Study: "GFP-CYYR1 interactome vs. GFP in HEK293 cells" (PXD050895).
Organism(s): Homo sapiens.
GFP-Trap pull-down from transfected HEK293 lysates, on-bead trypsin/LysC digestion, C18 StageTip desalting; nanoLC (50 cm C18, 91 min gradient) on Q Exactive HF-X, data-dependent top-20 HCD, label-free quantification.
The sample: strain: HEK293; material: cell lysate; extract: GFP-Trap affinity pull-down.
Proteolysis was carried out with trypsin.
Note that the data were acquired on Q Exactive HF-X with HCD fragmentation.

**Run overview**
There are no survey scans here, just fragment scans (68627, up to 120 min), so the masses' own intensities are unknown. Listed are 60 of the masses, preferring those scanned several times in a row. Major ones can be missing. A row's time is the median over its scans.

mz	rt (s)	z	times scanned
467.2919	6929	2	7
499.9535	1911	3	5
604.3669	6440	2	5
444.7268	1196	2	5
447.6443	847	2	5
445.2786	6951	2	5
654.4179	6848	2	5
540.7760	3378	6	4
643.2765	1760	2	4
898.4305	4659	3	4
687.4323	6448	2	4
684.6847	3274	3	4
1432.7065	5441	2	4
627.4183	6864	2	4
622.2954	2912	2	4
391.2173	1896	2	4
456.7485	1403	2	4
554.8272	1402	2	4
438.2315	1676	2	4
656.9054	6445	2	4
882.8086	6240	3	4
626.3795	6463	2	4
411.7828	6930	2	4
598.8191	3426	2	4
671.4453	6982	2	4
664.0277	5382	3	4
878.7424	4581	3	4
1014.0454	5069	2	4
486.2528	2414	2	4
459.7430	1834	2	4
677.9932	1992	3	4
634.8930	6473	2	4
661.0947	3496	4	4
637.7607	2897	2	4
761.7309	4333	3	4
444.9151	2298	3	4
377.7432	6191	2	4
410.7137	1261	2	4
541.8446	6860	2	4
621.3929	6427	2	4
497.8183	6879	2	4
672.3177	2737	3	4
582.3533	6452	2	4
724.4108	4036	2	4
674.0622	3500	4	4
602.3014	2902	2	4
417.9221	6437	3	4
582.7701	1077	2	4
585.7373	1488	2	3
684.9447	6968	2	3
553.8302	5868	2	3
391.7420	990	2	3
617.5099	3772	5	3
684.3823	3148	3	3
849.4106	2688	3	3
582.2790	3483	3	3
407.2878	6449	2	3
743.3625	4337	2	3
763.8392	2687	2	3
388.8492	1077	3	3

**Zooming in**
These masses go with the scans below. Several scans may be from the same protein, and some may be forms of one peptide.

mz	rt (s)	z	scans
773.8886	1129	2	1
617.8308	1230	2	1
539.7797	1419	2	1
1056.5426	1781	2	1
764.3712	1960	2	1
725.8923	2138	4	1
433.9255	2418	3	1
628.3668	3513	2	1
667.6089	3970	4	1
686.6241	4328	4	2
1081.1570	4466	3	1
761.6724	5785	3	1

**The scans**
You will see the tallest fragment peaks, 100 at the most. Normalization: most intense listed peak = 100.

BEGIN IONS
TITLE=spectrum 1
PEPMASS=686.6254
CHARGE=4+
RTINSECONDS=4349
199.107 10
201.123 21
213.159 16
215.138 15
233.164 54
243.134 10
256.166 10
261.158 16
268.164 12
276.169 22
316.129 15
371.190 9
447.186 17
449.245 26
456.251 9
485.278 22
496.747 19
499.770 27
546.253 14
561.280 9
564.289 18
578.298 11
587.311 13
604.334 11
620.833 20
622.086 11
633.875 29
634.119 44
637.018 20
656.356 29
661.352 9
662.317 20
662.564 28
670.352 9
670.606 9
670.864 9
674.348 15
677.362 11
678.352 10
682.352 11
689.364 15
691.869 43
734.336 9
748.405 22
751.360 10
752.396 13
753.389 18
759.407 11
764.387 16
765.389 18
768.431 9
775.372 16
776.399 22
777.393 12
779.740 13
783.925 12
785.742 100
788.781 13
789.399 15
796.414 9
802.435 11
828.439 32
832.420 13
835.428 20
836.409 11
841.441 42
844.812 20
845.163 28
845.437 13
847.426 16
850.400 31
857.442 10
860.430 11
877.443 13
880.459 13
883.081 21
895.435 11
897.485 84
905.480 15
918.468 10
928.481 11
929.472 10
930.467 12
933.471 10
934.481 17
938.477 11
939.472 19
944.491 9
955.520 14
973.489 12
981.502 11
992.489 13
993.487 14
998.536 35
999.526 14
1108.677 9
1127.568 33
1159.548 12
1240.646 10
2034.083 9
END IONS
Explained peaks: 233.164 a2; 256.166 int(ALA); 261.158 b2; 371.190 int(DALA); 447.186 int(PSFD); 449.245 y8++; 499.770 y9++; 546.253 int(PSFDV); 564.289 y10++; 587.311 y5; 620.833 y11++; 637.018 y18+++; 656.356 y12++; 674.348 int(PSFDVK); 691.869 y13++; 748.405 y14++; 753.389 y21+++; 783.925 y15++; 785.742 y22+++; 828.439 y23+++; 835.428 b7; 841.441 y16++; 880.459 y8-NH3; 897.485 y8; 905.480 y17++; 981.502 y9-NH3; 998.536 y9; 1127.568 y10; 1240.646 y11
Peptide call: LFKPSFDVKDALAALETPGRPSQQK [99%]
From: DNA topoisomerase 2-binding protein 1 (TOPBP1, Q92547)
Apparently also in the isolation window: VVSQYSSLLSPMSVNAVM[Oxidation]K (3+, m/z 686.02): 677.362 y6; 751.360 b7; 764.387 y7; 895.435 y8; 992.489 y9

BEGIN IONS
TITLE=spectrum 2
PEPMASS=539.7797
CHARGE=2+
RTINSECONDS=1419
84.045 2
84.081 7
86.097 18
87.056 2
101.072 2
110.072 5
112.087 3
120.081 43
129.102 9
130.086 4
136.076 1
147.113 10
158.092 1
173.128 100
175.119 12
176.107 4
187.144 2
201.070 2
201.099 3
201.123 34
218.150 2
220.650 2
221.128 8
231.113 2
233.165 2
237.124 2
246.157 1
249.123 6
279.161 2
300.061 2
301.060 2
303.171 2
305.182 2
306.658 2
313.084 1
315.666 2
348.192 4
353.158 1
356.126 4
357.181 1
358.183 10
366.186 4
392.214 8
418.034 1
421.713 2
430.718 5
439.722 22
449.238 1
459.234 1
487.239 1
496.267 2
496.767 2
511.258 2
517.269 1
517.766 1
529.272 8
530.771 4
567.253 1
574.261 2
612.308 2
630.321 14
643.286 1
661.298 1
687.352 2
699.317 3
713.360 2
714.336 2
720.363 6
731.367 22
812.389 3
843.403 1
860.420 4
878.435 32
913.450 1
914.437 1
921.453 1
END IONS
Explained peaks: 84.081 imm. K-NH3; 86.097 imm. L/I; 110.072 imm. H; 120.081 imm. F; 129.102 y1-H2O; 130.086 y1-NH3; 147.113 y1; 173.128 a2; 201.123 b2; 218.150 y2; 221.128 int(FT-CO); 231.113 int(FT-H2O); 249.123 int(FT); 305.182 y3; 306.658 y6-H2O++; 315.666 y6++; 348.192 b3; 357.181 y7-H2O++; 366.186 y7++; 392.214 y4; 430.718 y8-H2O++; 439.722 y8++; 449.238 b4; 496.267 y9++; 496.767 y9++ 13C; 511.258 y5-H2O; 529.272 y5; 530.771 p-H2O++; 612.308 y6-H2O; 630.321 y6; 687.352 b6; 713.360 y7-H2O; 714.336 y7-NH3; 731.367 y7; 843.403 b8-H2O; 860.420 y8-H2O; 878.435 y8; 914.437 b9-H2O
Peptide call: SLFTTHSSAK [99%]
From: Replication termination factor 2 (RTF2, Q9BY42)

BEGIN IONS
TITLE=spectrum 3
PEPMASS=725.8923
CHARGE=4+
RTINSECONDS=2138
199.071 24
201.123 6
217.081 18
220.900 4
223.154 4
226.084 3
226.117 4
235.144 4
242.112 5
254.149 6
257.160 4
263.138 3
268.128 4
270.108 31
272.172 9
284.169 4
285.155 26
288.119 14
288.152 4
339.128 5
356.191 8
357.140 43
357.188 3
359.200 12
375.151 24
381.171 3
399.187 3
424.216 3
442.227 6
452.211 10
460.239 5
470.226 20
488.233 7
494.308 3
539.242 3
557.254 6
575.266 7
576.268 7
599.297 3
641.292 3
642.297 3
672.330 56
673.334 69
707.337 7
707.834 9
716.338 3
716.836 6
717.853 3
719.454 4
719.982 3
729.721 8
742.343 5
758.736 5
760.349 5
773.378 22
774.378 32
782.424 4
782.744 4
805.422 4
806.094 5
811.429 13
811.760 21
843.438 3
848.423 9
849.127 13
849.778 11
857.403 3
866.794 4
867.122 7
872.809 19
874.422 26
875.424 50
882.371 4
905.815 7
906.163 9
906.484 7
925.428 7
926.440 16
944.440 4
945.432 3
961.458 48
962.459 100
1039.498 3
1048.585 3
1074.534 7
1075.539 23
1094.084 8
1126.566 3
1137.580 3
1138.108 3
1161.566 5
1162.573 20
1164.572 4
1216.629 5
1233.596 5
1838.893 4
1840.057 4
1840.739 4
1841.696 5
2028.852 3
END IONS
Explained peaks: 257.160 a3; 268.128 b3-NH3; 284.169 y2; 285.155 b3; 356.191 b4; 494.308 y4; 719.454 y6; 729.721 y19+++; 758.736 y20+++; 782.424 y21+++; 811.429 b9; 849.127 y23+++; 872.809 y24+++; 905.815 y25+++; 1048.585 y9; 1094.084 y19++; 1216.629 y22++
Peptide call: NAVALSASPQLKEAQSEKEEAPKPLHK [90%]
From: DNA topoisomerase 2-binding protein 1 (TOPBP1, Q92547)
Apparently also in the isolation window: DTASLSTTPSESPR (2+, m/z 724.85): 217.081 b2; 272.172 y2; 288.119 b3; 359.200 y3; 375.151 b4; 488.233 b5; 575.266 b6; 672.330 y6; 773.378 y7; 874.422 y8; 961.458 y9; 1074.534 y10; 1161.566 y11

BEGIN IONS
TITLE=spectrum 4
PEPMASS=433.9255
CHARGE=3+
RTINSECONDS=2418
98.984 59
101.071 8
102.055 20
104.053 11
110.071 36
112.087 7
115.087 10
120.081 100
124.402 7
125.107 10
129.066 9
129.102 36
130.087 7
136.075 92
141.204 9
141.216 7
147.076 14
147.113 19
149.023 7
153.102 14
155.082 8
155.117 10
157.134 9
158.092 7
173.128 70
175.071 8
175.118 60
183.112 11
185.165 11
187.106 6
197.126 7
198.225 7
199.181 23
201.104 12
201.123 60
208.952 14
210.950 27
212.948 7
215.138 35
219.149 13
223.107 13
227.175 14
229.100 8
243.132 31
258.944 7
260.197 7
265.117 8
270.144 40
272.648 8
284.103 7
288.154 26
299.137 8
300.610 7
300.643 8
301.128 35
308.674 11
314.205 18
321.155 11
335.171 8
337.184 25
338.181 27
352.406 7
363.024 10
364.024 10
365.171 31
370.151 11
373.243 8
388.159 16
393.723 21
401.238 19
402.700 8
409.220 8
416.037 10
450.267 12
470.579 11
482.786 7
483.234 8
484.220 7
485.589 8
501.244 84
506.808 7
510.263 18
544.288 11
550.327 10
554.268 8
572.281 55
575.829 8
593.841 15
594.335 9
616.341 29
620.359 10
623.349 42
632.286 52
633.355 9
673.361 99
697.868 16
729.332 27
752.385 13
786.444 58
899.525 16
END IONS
Explained peaks: 102.055 imm. E; 112.087 imm. R-NH3; 158.092 y1-NH3; 173.128 a2; 175.118 y1; 183.112 b2-H2O; 201.123 b2; 270.144 b3-H2O; 288.154 b3; 308.674 y5++; 314.205 int(SLI); 337.184 y6++; 373.243 a4; 393.723 y7++; 401.238 b4; 450.267 y8++; 506.808 y9++; 550.327 y10++; 593.841 y11++; 616.341 y5; 673.361 y6; 786.444 y7; 899.525 y8
Peptide call: LSSLIIGPSKER [99%]
From: La-related protein 4B (LARP4B, Q92615)
Apparently also in the isolation window: YHSLAPMYYR (3+, m/z 434.21): 301.128 b2; 338.181 y2; 388.159 b3; 501.244 b4; 572.281 b5; 632.286 y4; 729.332 y5

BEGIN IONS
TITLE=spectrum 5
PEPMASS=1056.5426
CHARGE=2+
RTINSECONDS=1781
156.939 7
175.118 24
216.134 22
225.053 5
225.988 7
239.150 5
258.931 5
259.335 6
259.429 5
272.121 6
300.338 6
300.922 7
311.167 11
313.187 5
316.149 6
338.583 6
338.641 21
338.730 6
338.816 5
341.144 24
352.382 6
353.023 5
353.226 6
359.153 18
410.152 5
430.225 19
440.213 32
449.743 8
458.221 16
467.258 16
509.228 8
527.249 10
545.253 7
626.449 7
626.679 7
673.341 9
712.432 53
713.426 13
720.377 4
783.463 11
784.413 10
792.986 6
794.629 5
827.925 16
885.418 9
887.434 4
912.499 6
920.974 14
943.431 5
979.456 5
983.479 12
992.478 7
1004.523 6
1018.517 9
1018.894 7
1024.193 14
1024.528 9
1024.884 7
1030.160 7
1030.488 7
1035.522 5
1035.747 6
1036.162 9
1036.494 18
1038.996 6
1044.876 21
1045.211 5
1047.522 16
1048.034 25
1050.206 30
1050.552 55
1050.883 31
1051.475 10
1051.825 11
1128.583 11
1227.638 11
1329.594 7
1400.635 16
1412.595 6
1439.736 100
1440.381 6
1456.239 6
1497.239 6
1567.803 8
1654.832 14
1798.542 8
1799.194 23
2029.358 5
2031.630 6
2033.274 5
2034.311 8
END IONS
Explained peaks: 272.121 b3; 316.149 int(ESV); 341.144 b4-H2O; 359.153 b4; 430.225 a5; 440.213 b5-H2O; 458.221 b5; 467.258 int(PGPSK); 527.249 b6-H2O; 545.253 b6; 673.341 b7; 712.432 y7; 720.377 y14++; 783.463 y8; 784.413 y15++; 827.925 y16++; 885.418 b9; 912.499 y9; 920.974 y18++; 983.479 b20++; 1024.528 y10-NH3; 1047.522 p-H2O++; 1048.034 p-NH3++; 1128.583 y11; 1227.638 y12; 1329.594 b13; 1400.635 b14; 1439.736 y14; 1567.803 y15; 1654.832 y16
Peptide call: AAESVSKPDVSEEAPGPSKVK [99%]
From: Replication termination factor 2 (RTF2, Q9BY42)

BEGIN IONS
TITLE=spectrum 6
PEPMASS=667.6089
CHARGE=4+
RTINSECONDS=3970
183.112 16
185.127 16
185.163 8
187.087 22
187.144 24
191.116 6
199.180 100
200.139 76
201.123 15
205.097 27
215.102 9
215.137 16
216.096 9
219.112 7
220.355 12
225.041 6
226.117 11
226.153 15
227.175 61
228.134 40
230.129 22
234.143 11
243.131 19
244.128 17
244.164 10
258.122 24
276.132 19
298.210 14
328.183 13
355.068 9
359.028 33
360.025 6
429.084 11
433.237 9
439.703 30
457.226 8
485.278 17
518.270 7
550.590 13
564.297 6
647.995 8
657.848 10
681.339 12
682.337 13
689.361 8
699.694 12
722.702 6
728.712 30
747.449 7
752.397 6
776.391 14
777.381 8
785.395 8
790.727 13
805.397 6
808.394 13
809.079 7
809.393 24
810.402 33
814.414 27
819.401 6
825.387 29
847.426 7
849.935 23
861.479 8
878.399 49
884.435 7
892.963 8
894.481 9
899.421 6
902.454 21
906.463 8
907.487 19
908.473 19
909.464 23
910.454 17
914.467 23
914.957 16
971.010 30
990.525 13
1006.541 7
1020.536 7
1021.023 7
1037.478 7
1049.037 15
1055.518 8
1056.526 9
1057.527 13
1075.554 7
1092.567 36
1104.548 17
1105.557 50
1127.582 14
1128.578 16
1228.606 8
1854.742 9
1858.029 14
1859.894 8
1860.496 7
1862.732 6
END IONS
Explained peaks: 199.180 a2; 226.117 int(SGV-H2O); 227.175 b2; 244.128 int(SGV); 298.210 b3; 433.237 y4; 564.297 y11++; 699.694 y19+++; 728.712 y20+++; 790.727 y21+++; 805.397 y8; 814.414 y22+++; 849.935 y15++; 884.435 y9-H2O; 902.454 y9; 914.467 y16++; 971.010 y17++; 1020.536 y18++; 1049.037 y19++; 1092.567 y20++; 1127.582 y11; 1128.578 y11 13C
Peptide call: LLAWSGVLEWQEKPKPASVDANTK [99%]
From: Mediator of RNA polymerase II transcription subunit 25 (MED25, Q71SY5)

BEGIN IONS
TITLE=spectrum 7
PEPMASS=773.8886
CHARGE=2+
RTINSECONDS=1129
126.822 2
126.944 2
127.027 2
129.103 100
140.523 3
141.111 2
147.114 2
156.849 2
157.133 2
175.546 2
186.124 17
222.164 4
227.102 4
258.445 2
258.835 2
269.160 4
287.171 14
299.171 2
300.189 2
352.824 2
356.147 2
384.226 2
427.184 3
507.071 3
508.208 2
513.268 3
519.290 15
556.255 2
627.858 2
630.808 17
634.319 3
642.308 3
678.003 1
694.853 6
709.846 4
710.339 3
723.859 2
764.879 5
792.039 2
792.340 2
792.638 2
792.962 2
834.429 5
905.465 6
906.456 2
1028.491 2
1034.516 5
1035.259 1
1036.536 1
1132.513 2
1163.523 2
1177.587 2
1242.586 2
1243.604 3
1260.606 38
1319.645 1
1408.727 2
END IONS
Explained peaks: 129.103 y1-H2O; 147.114 y1; 186.124 int(GK); 227.102 int(PE); 269.160 b3-H2O; 287.171 b3; 356.147 int(PEE); 384.226 b4; 427.184 int(PEEA); 513.268 b5; 519.290 y4; 630.808 y11++; 634.319 y5; 642.308 b6; 694.853 y12++; 764.879 p-H2O++; 834.429 y7; 905.465 y8; 1028.491 b10; 1034.516 y9; 1242.586 y11-H2O; 1243.604 y11-NH3; 1260.606 y11
Peptide call: TGKPEEASLDSREK [99%]
From: Replication termination factor 2 (RTF2, Q9BY42)

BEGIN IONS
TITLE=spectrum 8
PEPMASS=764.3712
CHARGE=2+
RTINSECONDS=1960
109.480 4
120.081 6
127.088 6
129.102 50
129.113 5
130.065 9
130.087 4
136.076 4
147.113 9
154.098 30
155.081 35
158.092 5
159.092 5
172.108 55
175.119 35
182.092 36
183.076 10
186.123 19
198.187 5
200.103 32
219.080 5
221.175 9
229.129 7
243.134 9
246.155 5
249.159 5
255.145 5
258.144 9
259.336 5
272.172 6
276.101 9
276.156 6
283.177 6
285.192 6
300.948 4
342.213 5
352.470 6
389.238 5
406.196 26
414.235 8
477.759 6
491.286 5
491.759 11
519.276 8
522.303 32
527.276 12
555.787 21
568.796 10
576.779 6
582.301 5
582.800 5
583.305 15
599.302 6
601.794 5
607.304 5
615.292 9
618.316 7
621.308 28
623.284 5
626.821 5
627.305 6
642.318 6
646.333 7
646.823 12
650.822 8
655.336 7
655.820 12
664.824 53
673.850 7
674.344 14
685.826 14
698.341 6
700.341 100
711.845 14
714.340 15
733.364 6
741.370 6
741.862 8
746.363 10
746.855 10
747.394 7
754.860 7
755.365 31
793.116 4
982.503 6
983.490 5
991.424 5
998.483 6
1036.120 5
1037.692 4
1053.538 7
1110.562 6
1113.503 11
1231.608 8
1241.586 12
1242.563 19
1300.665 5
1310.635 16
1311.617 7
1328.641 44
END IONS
Explained peaks: no ion series assigned
Peptide call: unassigned

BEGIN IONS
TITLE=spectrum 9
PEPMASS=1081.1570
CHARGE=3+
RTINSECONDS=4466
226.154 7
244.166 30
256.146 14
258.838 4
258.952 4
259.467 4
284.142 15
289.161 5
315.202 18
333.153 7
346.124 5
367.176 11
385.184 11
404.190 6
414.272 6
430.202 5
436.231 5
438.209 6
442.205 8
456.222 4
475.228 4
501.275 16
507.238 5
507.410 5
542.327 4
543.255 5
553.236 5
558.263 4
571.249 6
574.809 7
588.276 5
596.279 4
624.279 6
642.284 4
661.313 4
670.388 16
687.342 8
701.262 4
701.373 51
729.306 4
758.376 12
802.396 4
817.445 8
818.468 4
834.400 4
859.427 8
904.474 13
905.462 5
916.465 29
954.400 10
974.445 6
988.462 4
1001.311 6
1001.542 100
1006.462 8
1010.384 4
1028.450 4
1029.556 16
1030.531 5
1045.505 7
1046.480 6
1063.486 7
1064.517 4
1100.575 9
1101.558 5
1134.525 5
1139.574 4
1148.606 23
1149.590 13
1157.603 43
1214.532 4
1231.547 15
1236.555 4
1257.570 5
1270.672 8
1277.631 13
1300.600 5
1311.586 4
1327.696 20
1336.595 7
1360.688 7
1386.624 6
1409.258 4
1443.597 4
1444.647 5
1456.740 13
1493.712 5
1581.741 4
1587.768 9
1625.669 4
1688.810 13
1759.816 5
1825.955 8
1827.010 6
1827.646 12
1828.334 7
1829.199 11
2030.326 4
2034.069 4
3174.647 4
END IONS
Explained peaks: 226.154 y2-H2O; 244.166 y2; 315.202 y3; 346.124 int(SEE); 367.176 int(PWT-H2O); 385.184 int(PWT); 414.272 y4; 456.222 int(APWT); 501.275 y10++; 542.327 y5; 543.255 a5; 553.236 b5-H2O; 571.249 b5; 574.809 y11++; 588.276 int(PSFGAQ); 624.279 b6-H2O; 642.284 b6; 670.388 y7; 729.306 b7; 817.445 y8; 834.400 y16++; 904.474 y9; 1001.542 y10; 1148.606 y11; 1214.532 b12-NH3; 1231.547 b12; 1277.631 y12; 1300.600 y25++; 1311.586 b13-NH3; 1386.624 y27++; 1493.712 y14
Peptide call: DAPWTASSSEKAPDMSSSEEFPSFGAQVAPK [99%]
From: Vigilin (HDLBP, Q00341)
Apparently also in the isolation window: FGQAATMEGIGAIGGTPPAFNR (2+, m/z 1082.03): 289.161 y2; 333.153 b3; 404.190 b4; 436.231 y3; 475.228 b5; 701.373 y6; 916.465 y9; 1006.462 b10; 1063.486 b11; 1100.575 y11; 1134.525 b12; 1157.603 y12; 1456.740 y15

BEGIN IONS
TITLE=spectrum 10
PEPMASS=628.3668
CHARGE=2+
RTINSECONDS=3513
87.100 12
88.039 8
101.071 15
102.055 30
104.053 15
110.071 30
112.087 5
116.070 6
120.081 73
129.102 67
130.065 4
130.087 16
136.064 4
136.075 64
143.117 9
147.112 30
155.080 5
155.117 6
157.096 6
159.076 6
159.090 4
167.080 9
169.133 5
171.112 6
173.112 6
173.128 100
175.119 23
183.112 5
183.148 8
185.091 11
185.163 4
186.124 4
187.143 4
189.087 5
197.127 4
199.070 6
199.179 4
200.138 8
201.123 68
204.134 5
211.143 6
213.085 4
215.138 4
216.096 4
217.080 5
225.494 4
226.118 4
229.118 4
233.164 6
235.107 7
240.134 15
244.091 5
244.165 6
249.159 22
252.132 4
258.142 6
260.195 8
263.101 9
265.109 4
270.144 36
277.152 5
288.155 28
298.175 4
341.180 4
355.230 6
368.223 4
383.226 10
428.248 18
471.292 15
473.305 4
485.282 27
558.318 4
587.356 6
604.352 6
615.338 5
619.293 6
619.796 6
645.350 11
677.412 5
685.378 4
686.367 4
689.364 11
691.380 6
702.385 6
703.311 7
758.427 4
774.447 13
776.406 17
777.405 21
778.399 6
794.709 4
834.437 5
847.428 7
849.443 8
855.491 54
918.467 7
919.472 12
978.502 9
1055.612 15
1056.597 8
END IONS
Explained peaks: 129.102 y1-H2O; 130.087 y1-NH3; 147.112 y1; 173.128 a2; 183.112 b2-H2O; 201.123 b2; 260.195 y2; 270.144 b3-H2O; 288.155 b3; 298.175 int(SLP); 383.226 b4-H2O; 428.248 y8++; 471.292 y4; 558.318 y5; 645.350 y6; 758.427 y7; 855.491 y8; 1055.612 y10
Peptide call: TVSLPLSSPNIK [99%]
From: Ankyrin repeat and KH domain-containing protein 1 (ANKHD1, Q8IWZ3)

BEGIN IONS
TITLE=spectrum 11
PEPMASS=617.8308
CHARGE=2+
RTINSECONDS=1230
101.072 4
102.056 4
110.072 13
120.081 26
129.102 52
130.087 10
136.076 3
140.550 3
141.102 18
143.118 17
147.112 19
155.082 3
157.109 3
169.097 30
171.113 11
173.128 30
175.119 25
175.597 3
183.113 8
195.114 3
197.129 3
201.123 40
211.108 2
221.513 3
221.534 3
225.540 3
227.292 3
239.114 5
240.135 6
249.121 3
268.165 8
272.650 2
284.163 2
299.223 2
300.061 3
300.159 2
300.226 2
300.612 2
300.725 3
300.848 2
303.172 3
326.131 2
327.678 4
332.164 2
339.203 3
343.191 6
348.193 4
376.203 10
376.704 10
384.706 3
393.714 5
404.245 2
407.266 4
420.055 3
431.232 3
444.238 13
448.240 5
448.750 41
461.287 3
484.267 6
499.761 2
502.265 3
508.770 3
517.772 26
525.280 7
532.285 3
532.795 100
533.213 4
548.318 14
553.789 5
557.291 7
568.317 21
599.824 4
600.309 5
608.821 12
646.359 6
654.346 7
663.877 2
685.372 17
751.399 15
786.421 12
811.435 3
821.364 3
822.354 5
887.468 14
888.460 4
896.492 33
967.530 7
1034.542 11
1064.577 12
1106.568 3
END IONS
Compared with scan 2, the neutral mass is about 156.10 Da heavier. Shared peaks include scan 2's b2 and b3. Moved by the same mass, divided by the ion's charge: that scan's y3 to 461.287 (y4 here), y4 to 548.318 (y5 here), y5 to 685.372 (y6 here), y6 to 786.421 (y7 here), y6++ to 393.714 (y7++ here).
Explained peaks: 110.072 imm. H; 120.081 imm. F; 157.109 y1-H2O; 173.128 a2; 175.119 y1; 183.113 b2-H2O; 201.123 b2; 343.191 y6++; 348.193 b3; 384.706 y7-H2O++; 393.714 y7++; 431.232 b4-H2O; 444.238 y8++; 461.287 y4; 508.770 y9-H2O++; 517.772 y9++; 548.318 y5; 608.821 p-H2O++; 685.372 y6; 786.421 y7; 887.468 y8; 1034.542 y9
Peptide call: SLFTTHSSAKR [99%]
From: Replication termination factor 2 (RTF2, Q9BY42)

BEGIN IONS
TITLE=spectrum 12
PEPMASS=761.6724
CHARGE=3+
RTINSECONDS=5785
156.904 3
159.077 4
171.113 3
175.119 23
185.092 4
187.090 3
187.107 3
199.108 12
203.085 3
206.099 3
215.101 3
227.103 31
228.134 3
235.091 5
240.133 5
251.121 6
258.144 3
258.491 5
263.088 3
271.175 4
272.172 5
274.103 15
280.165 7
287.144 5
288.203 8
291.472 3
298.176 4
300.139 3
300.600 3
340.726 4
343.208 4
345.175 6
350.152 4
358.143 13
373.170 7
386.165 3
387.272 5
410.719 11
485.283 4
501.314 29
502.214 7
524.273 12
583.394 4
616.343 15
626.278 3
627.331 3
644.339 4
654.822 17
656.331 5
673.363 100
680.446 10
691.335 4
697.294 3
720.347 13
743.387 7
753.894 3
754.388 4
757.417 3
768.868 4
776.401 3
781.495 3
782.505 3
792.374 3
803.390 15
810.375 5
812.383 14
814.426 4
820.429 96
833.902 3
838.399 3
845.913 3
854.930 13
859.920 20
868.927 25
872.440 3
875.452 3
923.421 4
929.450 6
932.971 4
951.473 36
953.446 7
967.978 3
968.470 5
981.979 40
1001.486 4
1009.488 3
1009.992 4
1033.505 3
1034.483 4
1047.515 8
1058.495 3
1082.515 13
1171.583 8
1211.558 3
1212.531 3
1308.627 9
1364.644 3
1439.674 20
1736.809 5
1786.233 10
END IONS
Explained peaks: 175.119 y1; 272.172 y2; 287.144 b2; 343.208 y3; 644.339 y6; 757.417 y7; 810.375 y16-NH3++; 872.440 y8; 1001.486 y9; 1364.644 y12
Peptide call: [Acetyl]-MLTDSGGGGTSFEEDLDSVAPR [90%]
From: Ankyrin repeat and KH domain-containing protein 1 (ANKHD1, Q8IWZ3)
Apparently also in the isolation window: SADVEKLADELHMPSLPEMMFGDNVLR (4+, m/z 761.87): 159.077 b2; 274.103 b3; 288.203 y2; 373.170 b4; 387.272 y3; 501.314 y4; 502.214 b5; 616.343 y5; 673.363 y6; 814.426 b8; 820.429 y7; 951.473 y8; 1058.495 b10; 1082.515 y9; 1171.583 b11; 1211.558 y10; 1439.674 b13; 1736.809 y15

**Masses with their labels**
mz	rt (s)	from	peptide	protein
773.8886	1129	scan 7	TGKPEEASLDSREK	RTF2
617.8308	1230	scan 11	SLFTTHSSAKR	RTF2
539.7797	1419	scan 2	SLFTTHSSAK	RTF2
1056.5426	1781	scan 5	AAESVSKPDVSEEAPGPSKVK	RTF2
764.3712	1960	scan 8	unassigned	-
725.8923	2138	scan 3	NAVALSASPQLKEAQSEKEEAPKPLHK	TOPBP1
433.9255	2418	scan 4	LSSLIIGPSKER	LARP4B
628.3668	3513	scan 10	TVSLPLSSPNIK	ANKHD1
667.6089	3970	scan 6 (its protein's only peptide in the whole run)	LLAWSGVLEWQEKPKPASVDANTK	MED25 (rests on one peptide)
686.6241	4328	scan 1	LFKPSFDVKDALAALETPGRPSQQK	TOPBP1
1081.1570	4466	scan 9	DAPWTASSSEKAPDMSSSEEFPSFGAQVAPK	HDLBP
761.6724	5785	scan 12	[Acetyl]-MLTDSGGGGTSFEEDLDSVAPR	ANKHD1

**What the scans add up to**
- Scans 1 and 3: 2 peptides of DNA topoisomerase 2-binding protein 1 (TOPBP1, Q92547). These scans cover residues 832-856 and 881-907 of its 1522 residues.
- Scans 2, 5, 7 and 11: 4 peptides of Replication termination factor 2 (RTF2, Q9BY42). These scans cover residues 204-238 and 280-290 of its 306 residues.
- Scans 10 and 12: 2 peptides of Ankyrin repeat and KH domain-containing protein 1 (ANKHD1, Q8IWZ3). These scans cover residues 1-22 and 1663-1674 of its 2542 residues.